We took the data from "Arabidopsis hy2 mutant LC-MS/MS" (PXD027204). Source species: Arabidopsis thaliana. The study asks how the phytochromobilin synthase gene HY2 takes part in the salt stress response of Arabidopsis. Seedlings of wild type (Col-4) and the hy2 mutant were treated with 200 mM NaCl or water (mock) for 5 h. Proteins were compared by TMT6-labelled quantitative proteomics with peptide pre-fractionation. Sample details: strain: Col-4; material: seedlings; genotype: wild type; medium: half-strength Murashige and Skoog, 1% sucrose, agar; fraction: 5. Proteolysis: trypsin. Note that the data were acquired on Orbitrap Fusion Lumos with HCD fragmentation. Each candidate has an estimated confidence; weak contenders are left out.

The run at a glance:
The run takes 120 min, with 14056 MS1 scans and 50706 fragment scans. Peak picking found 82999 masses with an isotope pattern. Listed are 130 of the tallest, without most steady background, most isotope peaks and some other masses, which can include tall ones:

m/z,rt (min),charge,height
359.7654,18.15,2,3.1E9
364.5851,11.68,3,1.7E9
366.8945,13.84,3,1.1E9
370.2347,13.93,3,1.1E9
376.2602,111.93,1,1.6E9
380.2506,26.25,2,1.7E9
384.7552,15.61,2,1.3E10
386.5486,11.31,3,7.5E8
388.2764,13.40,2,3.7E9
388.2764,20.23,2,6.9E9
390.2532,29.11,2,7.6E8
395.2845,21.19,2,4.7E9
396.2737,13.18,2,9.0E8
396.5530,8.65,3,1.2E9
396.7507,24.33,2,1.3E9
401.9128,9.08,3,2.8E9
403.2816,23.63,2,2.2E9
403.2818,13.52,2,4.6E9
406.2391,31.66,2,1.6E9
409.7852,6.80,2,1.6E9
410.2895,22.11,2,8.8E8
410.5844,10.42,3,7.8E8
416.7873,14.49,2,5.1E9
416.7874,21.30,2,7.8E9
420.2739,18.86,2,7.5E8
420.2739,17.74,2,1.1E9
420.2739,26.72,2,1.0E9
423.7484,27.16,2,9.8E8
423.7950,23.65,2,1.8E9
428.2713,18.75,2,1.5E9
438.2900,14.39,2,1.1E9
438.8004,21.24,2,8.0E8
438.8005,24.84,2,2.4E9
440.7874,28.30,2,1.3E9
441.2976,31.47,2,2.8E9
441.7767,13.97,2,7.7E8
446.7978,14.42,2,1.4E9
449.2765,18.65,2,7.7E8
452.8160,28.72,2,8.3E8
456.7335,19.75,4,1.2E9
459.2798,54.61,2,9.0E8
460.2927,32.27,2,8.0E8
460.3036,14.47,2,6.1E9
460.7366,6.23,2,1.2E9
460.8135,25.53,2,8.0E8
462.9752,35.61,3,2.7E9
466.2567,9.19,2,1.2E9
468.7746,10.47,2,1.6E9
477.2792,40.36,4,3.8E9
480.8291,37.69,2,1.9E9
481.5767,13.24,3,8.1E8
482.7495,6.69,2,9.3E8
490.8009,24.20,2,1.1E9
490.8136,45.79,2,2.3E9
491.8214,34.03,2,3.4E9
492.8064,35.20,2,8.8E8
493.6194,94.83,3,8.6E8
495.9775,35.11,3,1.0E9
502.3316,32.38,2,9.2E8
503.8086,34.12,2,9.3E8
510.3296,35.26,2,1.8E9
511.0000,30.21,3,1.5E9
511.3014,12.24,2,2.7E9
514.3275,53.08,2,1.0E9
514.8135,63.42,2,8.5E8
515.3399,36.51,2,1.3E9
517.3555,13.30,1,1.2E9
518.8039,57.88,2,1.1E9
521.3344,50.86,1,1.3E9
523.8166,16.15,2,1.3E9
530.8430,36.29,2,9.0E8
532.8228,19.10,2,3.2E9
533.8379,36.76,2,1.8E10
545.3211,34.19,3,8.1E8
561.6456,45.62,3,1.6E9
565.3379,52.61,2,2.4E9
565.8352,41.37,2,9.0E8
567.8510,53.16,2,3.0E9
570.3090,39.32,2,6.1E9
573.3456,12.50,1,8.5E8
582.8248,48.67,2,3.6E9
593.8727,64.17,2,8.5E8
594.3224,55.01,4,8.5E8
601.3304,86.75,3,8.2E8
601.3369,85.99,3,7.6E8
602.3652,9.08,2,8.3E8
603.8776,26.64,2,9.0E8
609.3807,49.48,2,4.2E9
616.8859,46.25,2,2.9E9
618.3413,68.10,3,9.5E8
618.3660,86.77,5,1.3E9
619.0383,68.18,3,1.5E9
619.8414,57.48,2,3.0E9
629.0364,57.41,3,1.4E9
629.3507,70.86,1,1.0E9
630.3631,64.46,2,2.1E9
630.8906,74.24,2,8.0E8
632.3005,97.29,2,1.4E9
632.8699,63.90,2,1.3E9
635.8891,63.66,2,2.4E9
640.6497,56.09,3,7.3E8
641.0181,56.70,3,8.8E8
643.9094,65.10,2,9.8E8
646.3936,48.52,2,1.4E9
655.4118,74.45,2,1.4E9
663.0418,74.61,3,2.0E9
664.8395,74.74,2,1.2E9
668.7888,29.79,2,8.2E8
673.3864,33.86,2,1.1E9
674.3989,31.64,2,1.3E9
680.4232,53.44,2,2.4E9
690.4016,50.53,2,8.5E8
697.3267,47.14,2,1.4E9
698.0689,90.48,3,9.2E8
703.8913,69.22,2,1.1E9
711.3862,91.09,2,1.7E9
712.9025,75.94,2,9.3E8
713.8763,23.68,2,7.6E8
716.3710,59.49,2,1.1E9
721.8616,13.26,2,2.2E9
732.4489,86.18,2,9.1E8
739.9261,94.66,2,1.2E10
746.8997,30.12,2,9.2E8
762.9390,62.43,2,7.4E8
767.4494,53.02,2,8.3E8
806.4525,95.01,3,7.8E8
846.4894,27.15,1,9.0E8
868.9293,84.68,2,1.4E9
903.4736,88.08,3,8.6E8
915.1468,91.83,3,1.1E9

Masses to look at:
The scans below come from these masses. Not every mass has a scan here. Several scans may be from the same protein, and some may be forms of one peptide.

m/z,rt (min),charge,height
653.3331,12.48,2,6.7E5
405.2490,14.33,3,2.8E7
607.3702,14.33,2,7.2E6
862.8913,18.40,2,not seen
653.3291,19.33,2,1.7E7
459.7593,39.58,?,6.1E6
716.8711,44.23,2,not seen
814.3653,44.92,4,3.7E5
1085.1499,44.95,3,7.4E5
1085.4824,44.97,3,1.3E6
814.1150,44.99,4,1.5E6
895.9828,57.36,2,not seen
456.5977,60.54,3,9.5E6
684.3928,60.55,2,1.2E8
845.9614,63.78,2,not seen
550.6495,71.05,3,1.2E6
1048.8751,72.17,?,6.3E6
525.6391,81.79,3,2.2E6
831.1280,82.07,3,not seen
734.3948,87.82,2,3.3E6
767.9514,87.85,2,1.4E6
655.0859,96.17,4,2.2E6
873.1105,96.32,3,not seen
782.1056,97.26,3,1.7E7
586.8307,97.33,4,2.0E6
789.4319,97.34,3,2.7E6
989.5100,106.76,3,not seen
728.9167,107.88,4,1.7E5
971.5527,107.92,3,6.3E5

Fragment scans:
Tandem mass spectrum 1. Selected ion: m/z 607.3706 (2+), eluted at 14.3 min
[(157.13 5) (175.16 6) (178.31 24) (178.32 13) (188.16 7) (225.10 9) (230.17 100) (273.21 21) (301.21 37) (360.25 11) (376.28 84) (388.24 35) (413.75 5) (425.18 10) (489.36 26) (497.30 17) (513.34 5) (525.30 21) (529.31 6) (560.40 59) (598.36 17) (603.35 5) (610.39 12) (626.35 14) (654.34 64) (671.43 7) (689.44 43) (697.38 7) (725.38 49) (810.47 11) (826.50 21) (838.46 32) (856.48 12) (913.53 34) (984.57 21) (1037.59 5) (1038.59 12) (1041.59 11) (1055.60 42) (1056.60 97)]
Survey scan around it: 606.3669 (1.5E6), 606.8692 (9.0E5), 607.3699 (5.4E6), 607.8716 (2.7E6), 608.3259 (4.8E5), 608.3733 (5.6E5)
Marked peaks: 376.28 y1 +K(tmt), 489.36 y2 +I, 560.40 y3 +A, 689.44 y4 +E, 826.50 y5 +H, 413.75 y5++, 913.53 y6 +S, 301.21 b1 +(tmt)-A, 388.24 b2 +S, 525.30 b3 +H, 654.34 b4 +E, 725.38 b5 +A, 838.46 b6 +I, 671.43 y4-H2O, 273.21 a1, 360.25 a2, 497.30 a3, 626.35 a4, 697.38 a5, 810.47 a6, 598.36 p-H2O++, 225.10 internal SH, 425.18 internal SHEA, 230.17 tag ion
Rank 1: (tmt)-ASHEAIK(tmt) - secure

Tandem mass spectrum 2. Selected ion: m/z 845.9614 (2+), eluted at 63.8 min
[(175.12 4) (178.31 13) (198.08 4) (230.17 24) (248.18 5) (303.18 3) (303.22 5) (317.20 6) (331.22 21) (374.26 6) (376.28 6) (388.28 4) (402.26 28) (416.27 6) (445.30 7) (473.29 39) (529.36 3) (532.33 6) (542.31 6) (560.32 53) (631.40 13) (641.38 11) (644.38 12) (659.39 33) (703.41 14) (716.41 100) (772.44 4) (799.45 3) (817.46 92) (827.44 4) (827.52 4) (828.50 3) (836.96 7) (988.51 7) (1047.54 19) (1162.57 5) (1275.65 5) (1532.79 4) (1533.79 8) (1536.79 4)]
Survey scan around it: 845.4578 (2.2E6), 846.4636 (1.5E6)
Marked peaks: 175.12 y1 +R, 703.41 y7, 1047.54 y11, 1162.57 y12 +N(deam), 1275.65 y13 +L, 317.20 b1 +(tmt)-S, 416.27 b2 +V, 529.36 b3 +L, 644.38 b4 +N(deam), 772.44 b6 +GA, 988.51 b8 +TD, 388.28 a2, 836.96 p-H2O++, 230.17 tag ion
Rank 1: (tmt)-SVLN(deam)GATDSVSVVGR - secure

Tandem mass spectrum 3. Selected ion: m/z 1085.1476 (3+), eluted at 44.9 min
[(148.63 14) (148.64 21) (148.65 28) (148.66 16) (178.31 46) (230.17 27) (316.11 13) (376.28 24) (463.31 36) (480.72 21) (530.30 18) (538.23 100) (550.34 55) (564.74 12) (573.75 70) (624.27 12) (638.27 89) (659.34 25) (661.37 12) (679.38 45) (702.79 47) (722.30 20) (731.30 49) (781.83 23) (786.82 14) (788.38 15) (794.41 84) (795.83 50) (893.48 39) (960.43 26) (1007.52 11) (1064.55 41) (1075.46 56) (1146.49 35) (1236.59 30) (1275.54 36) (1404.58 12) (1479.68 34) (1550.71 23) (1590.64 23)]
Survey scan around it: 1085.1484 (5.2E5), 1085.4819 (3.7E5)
Marked peaks: 376.28 y1 +K(tmt), 463.31 y2 +S, 550.34 y3 +S, 679.38 y4 +E, 794.41 y5 +D, 893.48 y6 +V, 1007.52 y7 +N, 1064.55 y8 +G, 1236.59 y10 +GD, 1479.68 y13 +GGE, 1550.71 y14 +A, 530.30 b2 +(tmt)-YH, 659.34 b3 +E, 788.38 b4 +E, 960.43 b6 +GD, 480.72 b6++, 1075.46 b7 +D, 538.23 b7++, 1146.49 b8 +A, 573.75 b8++, 1275.54 b9 +E, 638.27 b9++, 1404.58 b10 +E, 702.79 b10++, 731.30 b11++ +G, 1590.64 b12 +E, 795.83 b12++, 661.37 y4-H2O, 564.74 b8-H2O++, 722.30 b11-H2O++, 786.82 b12-H2O++, 316.11 internal EEG, 230.17 tag ion
Rank 1: (tmt)-YHEEGDDAEEGEIAGGEGDGNVDESSK(tmt) - secure

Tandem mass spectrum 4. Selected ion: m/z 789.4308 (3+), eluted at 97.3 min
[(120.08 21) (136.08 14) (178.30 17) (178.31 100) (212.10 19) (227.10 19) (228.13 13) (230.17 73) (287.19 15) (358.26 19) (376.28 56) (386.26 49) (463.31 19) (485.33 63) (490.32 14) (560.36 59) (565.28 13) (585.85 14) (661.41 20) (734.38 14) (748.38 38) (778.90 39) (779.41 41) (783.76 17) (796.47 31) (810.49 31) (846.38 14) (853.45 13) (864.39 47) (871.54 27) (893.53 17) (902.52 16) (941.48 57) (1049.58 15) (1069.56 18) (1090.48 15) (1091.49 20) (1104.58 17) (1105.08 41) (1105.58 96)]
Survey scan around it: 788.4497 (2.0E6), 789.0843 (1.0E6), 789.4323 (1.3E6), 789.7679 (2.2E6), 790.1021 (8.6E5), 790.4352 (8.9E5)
Marked peaks: 376.28 y1 +K(tmt), 463.31 y2 +S, 560.36 y3 +P, 661.41 y4 +T, 871.54 y6 +PL, 778.90 y11++, 941.48 y14++ +PLD, 287.19 b1 +(tmt)-G, 386.26 b2 +V, 485.33 b3 +V, 810.49 b6 +PLD, 358.26 a2, 783.76 p-NH3+++, 120.08 F immonium, 230.17 tag ion, 779.41 y11++ iso1
Rank 1: (tmt)-GVVPLDNC(cam)LFEPLTPSK(tmt) with a sodium ion in place of a proton (+21.982 Da) (unlocalised) - probable

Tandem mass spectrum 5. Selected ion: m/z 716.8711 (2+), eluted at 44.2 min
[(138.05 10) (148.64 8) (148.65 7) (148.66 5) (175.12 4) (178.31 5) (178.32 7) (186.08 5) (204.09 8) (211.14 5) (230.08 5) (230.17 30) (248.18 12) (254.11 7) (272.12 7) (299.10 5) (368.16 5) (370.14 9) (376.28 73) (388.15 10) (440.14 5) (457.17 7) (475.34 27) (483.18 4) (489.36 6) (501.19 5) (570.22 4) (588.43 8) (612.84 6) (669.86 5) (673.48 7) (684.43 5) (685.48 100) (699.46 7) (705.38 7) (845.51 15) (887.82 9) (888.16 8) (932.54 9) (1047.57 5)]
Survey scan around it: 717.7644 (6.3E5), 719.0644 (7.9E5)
Marked peaks: 376.28 y1 +K(tmt), 475.34 y2 +V, 588.43 y3 +L, 685.48 y4 +P, 845.51 y5 +C(cam), 932.54 y6 +S, 1047.57 y7 +D, 272.12 b3 +(ac)-AGT, 501.19 b5 +ND, 254.11 b3-H2O, 368.16 b4-H2O, 483.18 b5-H2O, 570.22 b6-H2O, 211.14 internal PL, 230.08 internal ND, 388.15 internal GTND, 230.17 tag ion
Rank 1: (ac)-AGTNDSC(cam)PLVK(tmt) - secure

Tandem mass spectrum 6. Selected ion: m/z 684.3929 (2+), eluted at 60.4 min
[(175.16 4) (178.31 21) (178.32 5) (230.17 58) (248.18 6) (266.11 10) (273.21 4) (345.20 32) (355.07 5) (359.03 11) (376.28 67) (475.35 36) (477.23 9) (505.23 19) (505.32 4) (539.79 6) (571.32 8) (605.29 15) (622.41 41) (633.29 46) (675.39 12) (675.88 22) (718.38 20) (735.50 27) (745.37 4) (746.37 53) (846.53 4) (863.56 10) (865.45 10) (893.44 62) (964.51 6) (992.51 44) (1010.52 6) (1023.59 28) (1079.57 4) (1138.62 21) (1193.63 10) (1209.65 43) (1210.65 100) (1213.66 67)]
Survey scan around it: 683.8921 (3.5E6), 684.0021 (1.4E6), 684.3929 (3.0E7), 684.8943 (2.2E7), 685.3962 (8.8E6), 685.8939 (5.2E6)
Marked peaks: 376.28 y1 +K(tmt), 475.35 y2 +V, 622.41 y3 +F, 735.50 y4 +L, 863.56 y5 +Q, 1023.59 y6 +C(cam), 345.20 b1 +(tmt)-D, 505.23 b2 +C(cam), 633.29 b3 +Q, 746.37 b4 +L, 893.44 b5 +F, 992.51 b6 +V, 846.53 y5-NH3, 477.23 a2, 605.29 a3, 718.38 a4, 865.45 a5, 964.51 a6, 675.39 p-H2O++, 675.88 p-NH3++, 230.17 tag ion
Rank 1: (tmt)-DC(cam)QLFVK(tmt) - secure

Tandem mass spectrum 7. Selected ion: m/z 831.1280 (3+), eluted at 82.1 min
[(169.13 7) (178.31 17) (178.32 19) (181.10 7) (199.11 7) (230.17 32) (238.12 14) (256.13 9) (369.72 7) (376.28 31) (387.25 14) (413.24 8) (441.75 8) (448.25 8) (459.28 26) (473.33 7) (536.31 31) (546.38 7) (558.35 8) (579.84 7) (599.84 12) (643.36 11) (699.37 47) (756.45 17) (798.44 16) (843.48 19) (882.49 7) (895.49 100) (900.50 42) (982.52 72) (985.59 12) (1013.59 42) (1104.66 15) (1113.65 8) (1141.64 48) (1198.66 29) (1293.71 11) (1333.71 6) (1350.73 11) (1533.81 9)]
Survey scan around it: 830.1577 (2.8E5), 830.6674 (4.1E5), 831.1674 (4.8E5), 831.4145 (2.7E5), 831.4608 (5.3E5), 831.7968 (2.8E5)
Marked peaks: 376.28 y1 +K(tmt), 536.31 y2 +C(cam), 699.37 y3 +Y, 798.44 y4 +V, 895.49 y5 +P, 448.25 y5++, 982.52 y6 +S, 1293.71 y9 +PTI, 1350.73 y10 +G, 459.28 b2 +(tmt)-TQ, 643.36 b4 +PS, 756.45 b5 +L, 843.48 b6 +S, 900.50 b7 +G, 1013.59 b8 +L, 1141.64 b9 +Q, 1198.66 b10 +G, 1333.71 y10-NH3, 882.49 b7-H2O, 985.59 a8, 1113.65 a9, 181.10 internal PT-H2O, 199.11 internal PT, 238.12 internal GPT-H2O, 256.13 internal GPT, 230.17 tag ion
Rank 1: (tmt)-TQPSLSGLQGPTISPVYC(cam)K(tmt) - secure

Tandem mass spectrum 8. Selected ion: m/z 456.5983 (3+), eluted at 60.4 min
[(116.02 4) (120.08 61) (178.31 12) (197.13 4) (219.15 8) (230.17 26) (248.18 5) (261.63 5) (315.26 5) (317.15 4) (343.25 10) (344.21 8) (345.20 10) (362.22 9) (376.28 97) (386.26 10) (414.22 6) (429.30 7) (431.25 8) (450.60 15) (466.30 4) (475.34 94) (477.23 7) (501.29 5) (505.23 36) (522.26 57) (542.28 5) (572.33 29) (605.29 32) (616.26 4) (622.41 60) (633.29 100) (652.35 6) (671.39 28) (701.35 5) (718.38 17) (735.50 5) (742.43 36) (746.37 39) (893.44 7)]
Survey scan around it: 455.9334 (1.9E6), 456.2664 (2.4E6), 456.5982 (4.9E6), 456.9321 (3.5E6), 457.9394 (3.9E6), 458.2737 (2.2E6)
Same neutral mass as scan 6, in a different charge state and at about the same time. Recurring here: scan 6's b2, b3, b4, b5, y1, y2, y3 and y4.
Marked peaks: 376.28 y1 +K(tmt), 475.34 y2 +V, 622.41 y3 +F, 735.50 y4 +L, 345.20 b1 +(tmt)-D, 505.23 b2 +C(cam), 633.29 b3 +Q, 746.37 b4 +L, 893.44 b5 +F, 616.26 b3-NH3, 477.23 a2, 605.29 a3, 718.38 a4, 450.60 p-H2O+++, 120.08 F immonium, 230.17 tag ion
Rank 1: (tmt)-DC(cam)QLFVK(tmt) - secure

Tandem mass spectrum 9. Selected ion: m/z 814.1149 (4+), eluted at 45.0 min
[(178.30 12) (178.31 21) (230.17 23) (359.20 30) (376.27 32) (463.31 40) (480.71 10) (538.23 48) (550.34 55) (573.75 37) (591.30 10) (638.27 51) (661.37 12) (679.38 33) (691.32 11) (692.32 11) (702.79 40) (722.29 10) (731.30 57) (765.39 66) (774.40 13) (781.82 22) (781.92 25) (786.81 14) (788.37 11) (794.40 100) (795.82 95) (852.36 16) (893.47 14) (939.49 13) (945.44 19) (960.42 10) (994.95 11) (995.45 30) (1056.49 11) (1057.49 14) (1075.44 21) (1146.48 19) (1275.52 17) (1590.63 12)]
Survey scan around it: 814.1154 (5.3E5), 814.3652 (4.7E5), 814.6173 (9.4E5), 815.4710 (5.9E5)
The same neutral mass as scan 3, at another charge and at about the same time. Shared peaks include scan 3's b12, b12++, y1, y2, y3, y4, y5 and y6.
Marked peaks: 376.27 y1 +K(tmt), 463.31 y2 +S, 550.34 y3 +S, 679.38 y4 +E, 794.40 y5 +D, 893.47 y6 +V, 788.37 b4, 960.42 b6 +GD, 480.71 b6++, 1075.44 b7 +D, 538.23 b7++, 1146.48 b8 +A, 573.75 b8++, 1275.52 b9 +E, 638.27 b9++, 702.79 b10++ +E, 731.30 b11++ +G, 1590.63 b12 +E, 795.82 b12++, 852.36 b13++ +I, 661.37 y4-H2O, 722.29 b11-H2O++, 786.81 b12-H2O++, 230.17 tag ion
Rank 1: (tmt)-YHEEGDDAEEGEIAGGEGDGNVDESSK(tmt) - secure

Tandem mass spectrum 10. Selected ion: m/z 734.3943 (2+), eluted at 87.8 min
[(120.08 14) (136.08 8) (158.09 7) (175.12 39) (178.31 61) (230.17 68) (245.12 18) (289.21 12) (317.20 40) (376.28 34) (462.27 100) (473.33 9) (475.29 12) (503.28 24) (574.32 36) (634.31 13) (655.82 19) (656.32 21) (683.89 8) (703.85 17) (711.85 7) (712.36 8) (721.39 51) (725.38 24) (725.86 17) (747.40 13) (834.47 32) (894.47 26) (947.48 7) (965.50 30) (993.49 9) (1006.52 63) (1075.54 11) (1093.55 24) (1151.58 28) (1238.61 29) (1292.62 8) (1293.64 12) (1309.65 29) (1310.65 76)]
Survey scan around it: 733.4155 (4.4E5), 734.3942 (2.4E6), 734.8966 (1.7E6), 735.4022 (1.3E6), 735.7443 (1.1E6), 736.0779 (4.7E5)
Marked peaks: 175.12 y1 +R, 462.27 y4 +SIS, 634.31 y6 +GD, 747.40 y7 +I, 894.47 y8 +F, 965.50 y9 +A, 1151.58 y10 +W, 317.20 b1 +(tmt)-S, 503.28 b2 +W, 574.32 b3 +A, 721.39 b4 +F, 834.47 b5 +I, 1006.52 b7 +GD, 1093.55 b8 +S, 158.09 y1-NH3, 245.12 y2-NH3, 1075.54 b8-H2O, 289.21 a1, 475.29 a2, 725.38 p-H2O++, 120.08 F immonium, 230.17 tag ion
Rank 1: (tmt)-SWAFIGDSISR - secure

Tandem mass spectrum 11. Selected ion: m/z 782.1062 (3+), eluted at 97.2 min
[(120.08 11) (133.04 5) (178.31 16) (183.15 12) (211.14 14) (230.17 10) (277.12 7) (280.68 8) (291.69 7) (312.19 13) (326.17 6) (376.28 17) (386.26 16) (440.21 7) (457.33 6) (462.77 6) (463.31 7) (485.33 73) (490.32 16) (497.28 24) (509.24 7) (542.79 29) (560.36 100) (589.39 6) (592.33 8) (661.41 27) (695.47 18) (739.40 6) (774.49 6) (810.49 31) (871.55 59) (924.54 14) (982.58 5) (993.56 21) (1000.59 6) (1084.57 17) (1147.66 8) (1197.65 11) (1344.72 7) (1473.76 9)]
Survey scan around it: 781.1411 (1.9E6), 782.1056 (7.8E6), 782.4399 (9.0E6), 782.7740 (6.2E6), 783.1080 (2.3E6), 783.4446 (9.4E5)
Compared with scan 4, the neutral mass is about 21.97 Da lighter. Recurring here: scan 4's b2, b3, b6, y1, y2, y3, y4 and y6.
Marked peaks: 376.28 y1 +K(tmt), 463.31 y2 +S, 560.36 y3 +P, 280.68 y3++, 661.41 y4 +T, 774.49 y5 +L, 871.55 y6 +P, 1000.59 y7 +E, 1147.66 y8 +F, 386.26 b2 +(tmt)-GV, 485.33 b3 +V, 695.47 b5 +PL, 810.49 b6 +D, 924.54 b7 +N, 1084.57 b8 +C(cam), 1197.65 b9 +L, 1344.72 b10 +F, 1473.76 b11 +E, 982.58 y7-H2O, 457.33 a3, 183.15 internal PL-CO, 211.14 internal PL, 277.12 internal FE, 312.19 internal PLT, 326.17 internal PLD, 440.21 internal PLDN, 120.08 F immonium, 133.04 C(cam) immonium, 230.17 tag ion
Rank 1: (tmt)-GVVPLDNC(cam)LFEPLTPSK(tmt) - secure

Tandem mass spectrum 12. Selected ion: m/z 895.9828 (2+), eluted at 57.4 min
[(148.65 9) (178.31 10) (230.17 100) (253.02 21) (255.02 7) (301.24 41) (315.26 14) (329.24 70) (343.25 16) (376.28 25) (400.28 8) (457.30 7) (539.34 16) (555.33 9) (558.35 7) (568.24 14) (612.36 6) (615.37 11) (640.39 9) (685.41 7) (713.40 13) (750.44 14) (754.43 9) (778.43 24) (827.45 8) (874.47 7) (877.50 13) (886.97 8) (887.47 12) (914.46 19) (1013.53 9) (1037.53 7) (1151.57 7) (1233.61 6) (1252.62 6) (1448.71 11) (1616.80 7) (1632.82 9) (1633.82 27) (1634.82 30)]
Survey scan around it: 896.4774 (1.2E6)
Marked peaks: 376.28 y1 +K(tmt), 539.34 y2 +Y, 640.39 y3 +T, 754.43 y4 +N, 914.46 y5 +C(cam), 1013.53 y6 +V, 1233.61 y8 +GY, 1448.71 y11 +GGT, 343.25 b1 +(tmt)-L, 400.28 b2 +G, 457.30 b3 +G, 558.35 b4 +T, 615.37 b5 +G, 778.43 b6 +Y, 877.50 b7 +V, 1037.53 b8 +C(cam), 1151.57 b9 +N, 1252.62 b10 +T, 315.26 a1, 750.44 a6, 886.97 p-H2O++, 887.47 p-NH3++, 230.17 tag ion
Rank 1: (tmt)-LGGTGYVC(cam)NTYK(tmt) - secure

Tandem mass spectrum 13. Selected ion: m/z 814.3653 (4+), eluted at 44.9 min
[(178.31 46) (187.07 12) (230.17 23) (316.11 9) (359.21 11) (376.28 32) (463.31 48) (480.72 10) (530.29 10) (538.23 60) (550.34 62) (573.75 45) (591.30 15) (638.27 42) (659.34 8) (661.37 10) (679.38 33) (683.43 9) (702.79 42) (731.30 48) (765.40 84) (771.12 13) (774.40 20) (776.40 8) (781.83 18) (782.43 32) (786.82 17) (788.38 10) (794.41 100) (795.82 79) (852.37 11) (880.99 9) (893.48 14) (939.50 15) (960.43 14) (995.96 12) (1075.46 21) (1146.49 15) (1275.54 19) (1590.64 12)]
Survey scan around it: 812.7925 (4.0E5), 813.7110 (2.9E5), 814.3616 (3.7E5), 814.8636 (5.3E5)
Marked peaks: 376.28 y1 +K(tmt), 463.31 y2 +S, 550.34 y3 +S, 679.38 y4 +E, 794.41 y5 +D, 893.48 y6 +V, 530.29 b2 +(tmt)-YH, 659.34 b3 +E, 788.38 b4 +E, 960.43 b6 +GD, 480.72 b6++, 1075.46 b7 +D, 538.23 b7++, 1146.49 b8 +A, 573.75 b8++, 1275.54 b9 +E, 638.27 b9++, 702.79 b10++ +E, 731.30 b11++ +G, 1590.64 b12 +E, 795.82 b12++, 852.37 b13++ +I, 661.37 y4-H2O, 776.40 y5-H2O, 786.82 b12-H2O++, 187.07 internal EG, 316.11 internal EEG, 230.17 tag ion
Rank 1: (tmt)-YHEEGDDAEEGEIAGGEGDGNVDESSK(tmt) isolated at M+1 - secure

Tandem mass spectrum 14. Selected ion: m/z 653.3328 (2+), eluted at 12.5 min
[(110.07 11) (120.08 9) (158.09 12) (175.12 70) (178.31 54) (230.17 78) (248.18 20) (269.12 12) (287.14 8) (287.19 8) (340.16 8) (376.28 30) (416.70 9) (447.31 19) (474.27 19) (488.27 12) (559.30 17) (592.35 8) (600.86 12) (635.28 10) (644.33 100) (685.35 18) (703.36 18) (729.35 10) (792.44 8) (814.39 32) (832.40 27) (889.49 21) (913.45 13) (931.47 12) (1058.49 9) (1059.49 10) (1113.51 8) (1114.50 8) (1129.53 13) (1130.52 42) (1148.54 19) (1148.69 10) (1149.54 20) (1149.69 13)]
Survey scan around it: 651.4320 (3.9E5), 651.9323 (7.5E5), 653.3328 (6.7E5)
Marked peaks: 175.12 y1 +R, 474.27 y4 +VAE, 287.19 b1 +(tmt)-G, 703.36 b5, 832.40 b6 +E, 931.47 b7 +V, 158.09 y1-NH3, 287.14 y2-NH3, 685.35 b5-H2O, 814.39 b6-H2O, 913.45 b7-H2O, 1113.51 b9-H2O, 644.33 p-H2O++, 230.17 tag ion
Rank 1: (tmt)-GTDAEEVAER - probable

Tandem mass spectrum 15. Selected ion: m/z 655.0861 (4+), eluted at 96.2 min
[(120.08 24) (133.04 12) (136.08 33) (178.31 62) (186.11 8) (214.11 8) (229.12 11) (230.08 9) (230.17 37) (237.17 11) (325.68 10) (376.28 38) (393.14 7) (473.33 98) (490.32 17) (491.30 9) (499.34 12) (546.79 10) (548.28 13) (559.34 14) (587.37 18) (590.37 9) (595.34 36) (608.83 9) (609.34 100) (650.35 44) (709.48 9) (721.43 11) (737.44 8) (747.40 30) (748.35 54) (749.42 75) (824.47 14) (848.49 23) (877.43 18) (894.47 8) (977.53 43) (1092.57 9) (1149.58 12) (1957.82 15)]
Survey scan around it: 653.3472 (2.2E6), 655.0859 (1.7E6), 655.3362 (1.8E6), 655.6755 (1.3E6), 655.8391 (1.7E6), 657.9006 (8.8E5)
Marked peaks: 376.28 y1 +K(tmt), 473.33 y2 +P, 237.17 y2++, 587.37 y3 +N, 747.40 y4 +C(cam), 894.47 y5 +F, 1092.57 y7 +PT, 546.79 y7++, 1149.58 y8 +G, 490.32 b2 +(tmt)-FI, 650.35 b3 +C(cam), 749.42 b4 +V, 848.49 b5 +V, 977.53 b6 +E, 721.43 a4, 229.12 internal VE, 230.08 internal GGD, 393.14 internal YGGD, 120.08 F immonium, 133.04 C(cam) immonium, 136.08 Y immonium, 230.17 tag ion
Rank 1: (tmt)-FIC(cam)VVEYGGDVGPTFC(cam)NPK(tmt) - secure

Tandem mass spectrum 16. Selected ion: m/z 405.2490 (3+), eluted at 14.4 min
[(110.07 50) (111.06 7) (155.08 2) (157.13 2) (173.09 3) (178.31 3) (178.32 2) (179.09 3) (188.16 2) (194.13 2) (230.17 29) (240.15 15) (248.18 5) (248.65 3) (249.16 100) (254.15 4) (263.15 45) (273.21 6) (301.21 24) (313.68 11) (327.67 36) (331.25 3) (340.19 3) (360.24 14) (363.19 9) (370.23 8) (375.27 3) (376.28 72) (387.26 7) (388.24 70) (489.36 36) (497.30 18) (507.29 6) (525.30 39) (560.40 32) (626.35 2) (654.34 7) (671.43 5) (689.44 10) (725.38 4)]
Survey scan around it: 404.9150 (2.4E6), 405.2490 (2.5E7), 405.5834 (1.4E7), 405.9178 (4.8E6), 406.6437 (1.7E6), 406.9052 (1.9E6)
Same neutral mass as scan 1, in a different charge state and at about the same time. The peaks in common include scan 1's b2, b3, b4, b5, y1, y2, y3 and y4.
Marked peaks: 376.28 y1 +K(tmt), 489.36 y2 +I, 560.40 y3 +A, 689.44 y4 +E, 301.21 b1 +(tmt)-A, 388.24 b2 +S, 525.30 b3 +H, 263.15 b3++, 654.34 b4 +E, 327.67 b4++, 725.38 b5 +A, 363.19 b5++, 671.43 y4-H2O, 370.23 b2-H2O, 507.29 b3-H2O, 254.15 b3-H2O++, 273.21 a1, 360.24 a2, 497.30 a3, 626.35 a4, 110.07 H immonium, 230.17 tag ion
Rank 1: (tmt)-ASHEAIK(tmt) - secure

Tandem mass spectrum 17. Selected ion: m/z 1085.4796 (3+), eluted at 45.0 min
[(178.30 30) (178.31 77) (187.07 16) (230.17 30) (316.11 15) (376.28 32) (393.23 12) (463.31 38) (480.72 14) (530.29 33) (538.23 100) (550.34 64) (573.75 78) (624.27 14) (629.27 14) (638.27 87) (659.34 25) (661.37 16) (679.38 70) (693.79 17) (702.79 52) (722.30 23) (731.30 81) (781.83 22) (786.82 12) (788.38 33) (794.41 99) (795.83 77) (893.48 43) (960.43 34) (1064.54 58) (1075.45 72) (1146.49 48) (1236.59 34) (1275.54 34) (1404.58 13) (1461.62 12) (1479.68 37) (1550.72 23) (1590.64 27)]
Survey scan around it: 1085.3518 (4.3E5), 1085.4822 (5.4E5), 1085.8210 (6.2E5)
Marked peaks: 376.28 y1 +K(tmt), 463.31 y2 +S, 550.34 y3 +S, 679.38 y4 +E, 794.41 y5 +D, 893.48 y6 +V, 1064.54 y8 +GN, 1236.59 y10 +GD, 1479.68 y13 +GGE, 1550.72 y14 +A, 393.23 b1 +(tmt)-Y, 530.29 b2 +H, 659.34 b3 +E, 788.38 b4 +E, 960.43 b6 +GD, 480.72 b6++, 1075.45 b7 +D, 538.23 b7++, 1146.49 b8 +A, 573.75 b8++, 1275.54 b9 +E, 638.27 b9++, 1404.58 b10 +E, 702.79 b10++, 731.30 b11++ +G, 1590.64 b12 +E, 795.83 b12++, 661.37 y4-H2O, 629.27 b9-H2O++, 693.79 b10-H2O++, 722.30 b11-H2O++, 786.82 b12-H2O++, 187.07 internal EG, 316.11 internal EEG, 230.17 tag ion
Rank 1: (tmt)-YHEEGDDAEEGEIAGGEGDGNVDESSK(tmt) isolated at M+1 - secure

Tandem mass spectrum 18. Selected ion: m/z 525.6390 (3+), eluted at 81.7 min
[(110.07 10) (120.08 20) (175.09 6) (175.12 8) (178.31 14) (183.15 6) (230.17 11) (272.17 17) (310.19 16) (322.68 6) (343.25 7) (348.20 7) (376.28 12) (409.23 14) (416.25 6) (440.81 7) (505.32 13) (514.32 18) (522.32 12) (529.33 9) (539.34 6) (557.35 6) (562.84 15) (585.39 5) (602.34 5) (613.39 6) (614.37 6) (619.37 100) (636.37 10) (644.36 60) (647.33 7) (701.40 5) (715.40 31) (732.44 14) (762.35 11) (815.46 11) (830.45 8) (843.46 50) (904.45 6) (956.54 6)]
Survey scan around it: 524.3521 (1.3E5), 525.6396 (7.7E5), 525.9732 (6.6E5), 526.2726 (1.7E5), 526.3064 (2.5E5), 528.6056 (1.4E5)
Marked peaks: 175.12 y1 +R, 272.17 y2 +P, 409.23 y3 +H, 522.32 y4 +L, 619.37 y5 +P, 310.19 y5++, 416.25 b1 +(tmt)-W, 529.33 b2 +L, 644.36 b3 +D, 715.40 b4 +A, 843.46 b5 +Q, 956.54 b6 +L, 602.34 y5-NH3, 815.46 a5, 348.20 internal PLH, 110.07 H immonium, 230.17 tag ion
Rank 1: (tmt)-WLDAQLPLHPR - secure
Likely interfering peptide: (tmt)-IVDGSEFDEFK(tmt)K(tmt) (4+, m/z 526.05): 376.28 y1, 557.35 b3, 614.37 b4, 701.40 b5, 830.45 b6

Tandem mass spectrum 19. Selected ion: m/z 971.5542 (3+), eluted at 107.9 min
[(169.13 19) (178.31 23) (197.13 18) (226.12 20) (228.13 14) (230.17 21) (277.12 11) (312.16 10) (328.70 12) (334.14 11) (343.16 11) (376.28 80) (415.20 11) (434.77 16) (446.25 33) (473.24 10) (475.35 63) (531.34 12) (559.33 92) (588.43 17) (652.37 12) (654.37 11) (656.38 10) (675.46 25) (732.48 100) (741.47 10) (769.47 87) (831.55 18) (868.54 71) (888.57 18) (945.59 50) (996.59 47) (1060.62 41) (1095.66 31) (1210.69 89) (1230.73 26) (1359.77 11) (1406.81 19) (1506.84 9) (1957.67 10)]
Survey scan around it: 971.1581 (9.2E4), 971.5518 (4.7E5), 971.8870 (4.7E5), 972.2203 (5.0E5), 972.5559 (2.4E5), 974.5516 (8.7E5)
Marked peaks: 376.28 y1 +K(tmt), 475.35 y2 +V, 588.43 y3 +L, 675.46 y4 +S, 732.48 y5 +G, 831.55 y6 +V, 888.57 y7 +G, 945.59 y8 +G, 1060.62 y9 +D, 1230.73 y11 +GL, 1359.77 y12 +E, 1506.84 y13 +F, 446.25 b2 +(tmt)-SE, 559.33 b3 +I, 656.38 b4 +P, 769.47 b5 +I, 868.54 b6 +V, 996.59 b7 +Q, 1095.66 b8 +V, 1210.69 b9 +D, 1406.81 b11 +PV, 531.34 a3, 741.47 a5, 169.13 internal PV-CO, 197.13 internal PV, 228.13 internal VQ, 277.12 internal FE, 312.16 internal VDP, 334.14 internal FEG, 343.16 internal QVD, 473.24 internal PVFE, 652.37 internal PIVQVD, 230.17 tag ion
Rank 1: (tmt)-SEIPIVQVDPVFEGLDGGVGSLVK(tmt) - secure

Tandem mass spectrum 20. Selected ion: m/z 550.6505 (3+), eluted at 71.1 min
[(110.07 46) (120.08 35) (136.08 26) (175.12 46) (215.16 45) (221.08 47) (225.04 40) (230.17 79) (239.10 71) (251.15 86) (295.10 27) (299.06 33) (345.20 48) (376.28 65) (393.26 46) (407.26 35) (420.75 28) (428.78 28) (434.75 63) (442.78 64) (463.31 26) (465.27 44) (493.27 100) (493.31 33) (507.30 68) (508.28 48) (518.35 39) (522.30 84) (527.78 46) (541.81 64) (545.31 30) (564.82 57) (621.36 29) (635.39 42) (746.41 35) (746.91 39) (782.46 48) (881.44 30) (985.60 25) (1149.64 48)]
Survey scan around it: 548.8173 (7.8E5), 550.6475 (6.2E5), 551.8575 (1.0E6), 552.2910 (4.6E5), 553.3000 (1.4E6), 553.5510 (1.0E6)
Marked peaks: 175.12 y1 +R, 522.30 y4 +IAY, 635.39 y5 +I, 782.46 y6 +F, 1149.64 y10, 251.15 b2++ +(tmt)-RD, 434.75 b6++, 508.28 b7++ +F, 564.82 b8++ +I, 621.36 b9++ +I, 120.08 F immonium, 136.08 Y immonium, 230.17 tag ion
Rank 1: (tmt)-RDPAAQFIIAYR - secure

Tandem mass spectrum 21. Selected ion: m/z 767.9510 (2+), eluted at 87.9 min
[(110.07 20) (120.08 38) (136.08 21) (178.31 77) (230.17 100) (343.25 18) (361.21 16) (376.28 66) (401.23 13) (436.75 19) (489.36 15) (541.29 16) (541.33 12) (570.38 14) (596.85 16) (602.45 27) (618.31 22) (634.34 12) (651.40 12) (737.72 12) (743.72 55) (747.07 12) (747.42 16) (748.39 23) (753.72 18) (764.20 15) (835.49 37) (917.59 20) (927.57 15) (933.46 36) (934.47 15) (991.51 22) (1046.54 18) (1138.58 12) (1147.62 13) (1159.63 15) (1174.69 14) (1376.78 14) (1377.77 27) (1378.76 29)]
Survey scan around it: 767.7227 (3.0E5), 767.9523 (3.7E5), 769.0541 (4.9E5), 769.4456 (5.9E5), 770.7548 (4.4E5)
Marked peaks: 376.28 y1 +K(tmt), 489.36 y2 +L, 602.45 y3 +L, 917.59 y6 +SLD, 1174.69 y9 +AAD, 361.21 b1 +(tmt)-M, 618.31 b4 +AAD, 933.46 b7 +SLD, 1046.54 b8 +L, 1159.63 b9 +L, 230.17 tag ion
Rank 1: (tmt)-MAADSLDLLK(tmt) - secure

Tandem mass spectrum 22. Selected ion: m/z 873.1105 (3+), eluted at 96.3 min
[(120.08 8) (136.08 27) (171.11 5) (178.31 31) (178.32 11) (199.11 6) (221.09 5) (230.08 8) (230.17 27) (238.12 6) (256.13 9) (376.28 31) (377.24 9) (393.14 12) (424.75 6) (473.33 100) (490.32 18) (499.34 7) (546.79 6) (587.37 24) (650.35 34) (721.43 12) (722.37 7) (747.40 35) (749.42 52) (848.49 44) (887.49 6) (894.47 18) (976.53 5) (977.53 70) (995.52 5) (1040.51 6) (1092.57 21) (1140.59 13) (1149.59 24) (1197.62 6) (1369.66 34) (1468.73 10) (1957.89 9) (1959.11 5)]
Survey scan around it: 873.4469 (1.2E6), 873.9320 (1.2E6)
Same neutral mass as scan 15, in a different charge state and at about the same time. Recurring here: that scan's y1, y2, y3, y4, y5, y7, y7++ and y8.
Marked peaks: 376.28 y1 +K(tmt), 473.33 y2 +P, 587.37 y3 +N, 747.40 y4 +C(cam), 894.47 y5 +F, 995.52 y6 +T, 1092.57 y7 +P, 546.79 y7++, 1149.59 y8 +G, 377.24 b1 +(tmt)-F, 490.32 b2 +I, 650.35 b3 +C(cam), 749.42 b4 +V, 848.49 b5 +V, 977.53 b6 +E, 1140.59 b7 +Y, 1197.62 b8 +G, 1369.66 b10 +GD, 1468.73 b11 +V, 721.43 a4, 171.11 internal PT-CO, 199.11 internal PT, 221.09 internal YG, 230.08 internal GGD, 238.12 internal GPT-H2O, 256.13 internal GPT, 393.14 internal YGGD, 120.08 F immonium, 136.08 Y immonium, 230.17 tag ion
Rank 1: (tmt)-FIC(cam)VVEYGGDVGPTFC(cam)NPK(tmt) - secure

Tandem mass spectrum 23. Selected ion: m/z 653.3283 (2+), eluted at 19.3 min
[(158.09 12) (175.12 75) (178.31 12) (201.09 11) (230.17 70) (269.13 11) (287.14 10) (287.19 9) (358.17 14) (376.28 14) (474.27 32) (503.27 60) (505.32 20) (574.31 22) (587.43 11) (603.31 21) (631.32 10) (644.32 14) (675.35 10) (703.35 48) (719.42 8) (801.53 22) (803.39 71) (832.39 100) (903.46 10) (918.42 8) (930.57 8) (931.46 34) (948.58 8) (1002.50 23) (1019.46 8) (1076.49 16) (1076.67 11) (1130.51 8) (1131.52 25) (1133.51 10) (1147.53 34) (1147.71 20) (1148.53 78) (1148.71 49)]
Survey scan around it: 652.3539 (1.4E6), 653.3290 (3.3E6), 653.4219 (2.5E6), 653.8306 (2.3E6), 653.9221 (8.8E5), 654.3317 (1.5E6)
The same precursor as scan 14, but 7 min later. The peaks in common include that scan's b1, b5, b6, b7, y1 and y4.
Marked peaks: 175.12 y1 +R, 474.27 y4 +VAE, 603.31 y5 +E, 803.39 y7 +AE, 918.42 y8 +D, 1019.46 y9 +T, 287.19 b1 +(tmt)-G, 503.27 b3 +TD, 574.31 b4 +A, 703.35 b5 +E, 832.39 b6 +E, 931.46 b7 +V, 1002.50 b8 +A, 158.09 y1-NH3, 287.14 y2-NH3, 358.17 y3-NH3, 675.35 a5, 903.46 a7, 644.32 p-H2O++, 201.09 internal AE, 230.17 tag ion
Rank 1: (tmt)-GTDAEEVAER - secure

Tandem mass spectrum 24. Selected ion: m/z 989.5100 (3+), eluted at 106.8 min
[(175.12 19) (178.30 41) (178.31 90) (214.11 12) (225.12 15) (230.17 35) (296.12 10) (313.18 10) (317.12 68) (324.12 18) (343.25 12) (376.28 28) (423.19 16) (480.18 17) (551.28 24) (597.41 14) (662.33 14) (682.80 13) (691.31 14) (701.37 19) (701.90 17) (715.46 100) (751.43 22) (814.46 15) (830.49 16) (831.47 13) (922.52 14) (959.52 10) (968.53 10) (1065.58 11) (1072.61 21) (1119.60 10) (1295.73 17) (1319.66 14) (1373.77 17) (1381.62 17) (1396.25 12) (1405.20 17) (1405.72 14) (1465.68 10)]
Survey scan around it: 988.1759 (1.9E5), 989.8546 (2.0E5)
Marked peaks: -
Rank 1: no peptide assigned

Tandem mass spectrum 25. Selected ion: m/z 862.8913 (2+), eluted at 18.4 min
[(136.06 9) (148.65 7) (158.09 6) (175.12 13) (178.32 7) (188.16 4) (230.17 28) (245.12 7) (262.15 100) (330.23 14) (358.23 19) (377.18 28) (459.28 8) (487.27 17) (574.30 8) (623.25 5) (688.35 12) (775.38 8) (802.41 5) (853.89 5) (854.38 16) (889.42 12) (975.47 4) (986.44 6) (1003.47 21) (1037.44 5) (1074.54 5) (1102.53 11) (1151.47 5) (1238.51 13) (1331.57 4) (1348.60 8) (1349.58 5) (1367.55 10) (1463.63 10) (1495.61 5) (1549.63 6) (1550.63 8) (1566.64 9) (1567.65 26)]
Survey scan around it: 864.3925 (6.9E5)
Marked peaks: 175.12 y1 +R, 262.15 y2 +S, 377.18 y3 +D, 623.25 y5 +MD, 1037.44 y9, 1151.47 y10 +N, 1238.51 y11 +S, 1367.55 y12 +E, 358.23 b1 +(tmt)-Q, 487.27 b2 +E, 574.30 b3 +S, 688.35 b4 +N, 775.38 b5 +S, 889.42 b6 +N, 1003.47 b7 +N, 1102.53 b8 +V, 1348.60 b10 +MD, 1463.63 b11 +D, 158.09 y1-NH3, 245.12 y2-NH3, 986.44 b7-NH3, 1331.57 b10-NH3, 330.23 a1, 459.28 a2, 975.47 a7, 1074.54 a8, 853.89 p-H2O++, 854.38 p-NH3++, 230.17 tag ion
Rank 1: (tmt)-QESNSNNVMDDSR - secure

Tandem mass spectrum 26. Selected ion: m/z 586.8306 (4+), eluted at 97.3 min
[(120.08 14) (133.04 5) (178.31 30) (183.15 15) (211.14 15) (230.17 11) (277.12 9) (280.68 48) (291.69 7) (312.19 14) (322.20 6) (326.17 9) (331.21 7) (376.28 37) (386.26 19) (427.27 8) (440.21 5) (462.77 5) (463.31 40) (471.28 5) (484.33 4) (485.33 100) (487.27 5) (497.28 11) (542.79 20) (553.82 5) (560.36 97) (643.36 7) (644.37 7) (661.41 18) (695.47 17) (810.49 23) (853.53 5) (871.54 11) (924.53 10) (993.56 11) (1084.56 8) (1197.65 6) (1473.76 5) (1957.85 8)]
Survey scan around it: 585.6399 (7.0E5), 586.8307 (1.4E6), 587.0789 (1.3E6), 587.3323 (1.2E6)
The same neutral mass as scan 11, at another charge and at about the same time. Recurring here: scan 11's b9, b11, y1, y2, y3, y3++, y4 and y6.
Marked peaks: 376.28 y1 +K(tmt), 463.31 y2 +S, 560.36 y3 +P, 280.68 y3++, 661.41 y4 +T, 331.21 y4++, 871.54 y6 +PL, 386.26 b2 +(tmt)-GV, 485.33 b3 +V, 695.47 b5 +PL, 810.49 b6 +D, 924.53 b7 +N, 1084.56 b8 +C(cam), 1197.65 b9 +L, 1473.76 b11 +FE, 322.20 y4-H2O++, 853.53 y6-H2O, 427.27 y6-H2O++, 183.15 internal PL-CO, 211.14 internal PL, 277.12 internal FE, 312.19 internal PLT, 326.17 internal PLD, 440.21 internal PLDN, 120.08 F immonium, 133.04 C(cam) immonium, 230.17 tag ion
Rank 1: (tmt)-GVVPLDNC(cam)LFEPLTPSK(tmt) - secure

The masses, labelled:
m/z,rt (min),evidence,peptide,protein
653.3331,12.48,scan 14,(tmt)-GTDAEEVAER,HISN1B
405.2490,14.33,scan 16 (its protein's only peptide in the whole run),(tmt)-ASHEAIK(tmt),CEP3 (rests on one peptide)
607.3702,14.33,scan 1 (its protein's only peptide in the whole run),(tmt)-ASHEAIK(tmt),CEP3 (rests on one peptide)
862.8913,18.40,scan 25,(tmt)-QESNSNNVMDDSR,tRNA (adenine(58)-N(1))-methyltransferase non-catalytic subunit TRM6 (A0A178VXI6)
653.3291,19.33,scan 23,(tmt)-GTDAEEVAER,HISN1B
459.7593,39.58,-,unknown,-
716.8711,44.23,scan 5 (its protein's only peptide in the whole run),(ac)-AGTNDSC(cam)PLVK(tmt),At4g08520 (rests on one peptide)
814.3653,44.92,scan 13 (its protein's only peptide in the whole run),(tmt)-YHEEGDDAEEGEIAGGEGDGNVDESSK(tmt) isolated at M+1,EIF4E1 (rests on one peptide)
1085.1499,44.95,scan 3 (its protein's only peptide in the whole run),(tmt)-YHEEGDDAEEGEIAGGEGDGNVDESSK(tmt),EIF4E1 (rests on one peptide)
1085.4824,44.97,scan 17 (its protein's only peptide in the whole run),(tmt)-YHEEGDDAEEGEIAGGEGDGNVDESSK(tmt) isolated at M+1,EIF4E1 (rests on one peptide)
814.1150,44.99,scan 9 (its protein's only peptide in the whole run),(tmt)-YHEEGDDAEEGEIAGGEGDGNVDESSK(tmt),EIF4E1 (rests on one peptide)
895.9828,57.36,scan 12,(tmt)-LGGTGYVC(cam)NTYK(tmt),tRNA (adenine(58)-N(1))-methyltransferase non-catalytic subunit TRM6 (A0A178VXI6)
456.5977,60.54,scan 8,(tmt)-DC(cam)QLFVK(tmt),HISN1B (or a close relative)
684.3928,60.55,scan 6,(tmt)-DC(cam)QLFVK(tmt),HISN1B (or a close relative)
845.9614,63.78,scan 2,(tmt)-SVLN(deam)GATDSVSVVGR,HISN1B
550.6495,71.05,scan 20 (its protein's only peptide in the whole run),(tmt)-RDPAAQFIIAYR,AN (rests on one peptide)
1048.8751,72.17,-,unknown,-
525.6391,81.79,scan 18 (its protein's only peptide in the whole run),(tmt)-WLDAQLPLHPR,TBL14 (or a close relative) (rests on one peptide)
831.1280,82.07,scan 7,(tmt)-TQPSLSGLQGPTISPVYC(cam)K(tmt),HISN1B
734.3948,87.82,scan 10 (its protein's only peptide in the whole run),(tmt)-SWAFIGDSISR,TBL24 (rests on one peptide)
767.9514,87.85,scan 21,(tmt)-MAADSLDLLK(tmt),HISN1B
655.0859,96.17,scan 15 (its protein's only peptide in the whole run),(tmt)-FIC(cam)VVEYGGDVGPTFC(cam)NPK(tmt),ATTI6 (rests on one peptide)
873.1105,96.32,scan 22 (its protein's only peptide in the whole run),(tmt)-FIC(cam)VVEYGGDVGPTFC(cam)NPK(tmt),ATTI6 (rests on one peptide)
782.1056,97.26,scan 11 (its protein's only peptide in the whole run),(tmt)-GVVPLDNC(cam)LFEPLTPSK(tmt),At1g11820 (rests on one peptide)
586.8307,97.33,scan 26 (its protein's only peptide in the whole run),(tmt)-GVVPLDNC(cam)LFEPLTPSK(tmt),At1g11820 (rests on one peptide)
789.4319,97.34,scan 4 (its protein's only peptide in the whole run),"(tmt)-GVVPLDNC(cam)LFEPLTPSK(tmt), carrying a sodium ion in place of a proton (+21.982 Da) at an undetermined site",At1g11820 (rests on one peptide)
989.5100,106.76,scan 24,unknown,-
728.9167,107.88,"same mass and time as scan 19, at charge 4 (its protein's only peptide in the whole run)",(tmt)-SEIPIVQVDPVFEGLDGGVGSLVK(tmt),APR2 (rests on one peptide)
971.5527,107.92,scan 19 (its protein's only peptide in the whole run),(tmt)-SEIPIVQVDPVFEGLDGGVGSLVK(tmt),APR2 (rests on one peptide)

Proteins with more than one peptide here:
- Scans 2, 6, 7, 8, 14, 21 and 23: 5 peptides of ATP phosphoribosyltransferase 2, chloroplastic (HISN1B, Q8GSJ1). These scans cover residues 63-77, 90-106, 322-331 and 334-352 of its 413 residues. 1 of the peptides could also come from a close relative.
- Scans 12 and 25: 2 peptides of tRNA (adenine(58)-N(1))-methyltransferase non-catalytic subunit TRM6 (AXX17_At2g43340, A0A178VXI6). These scans cover residues 91-103 and 232-243 of its 446 residues.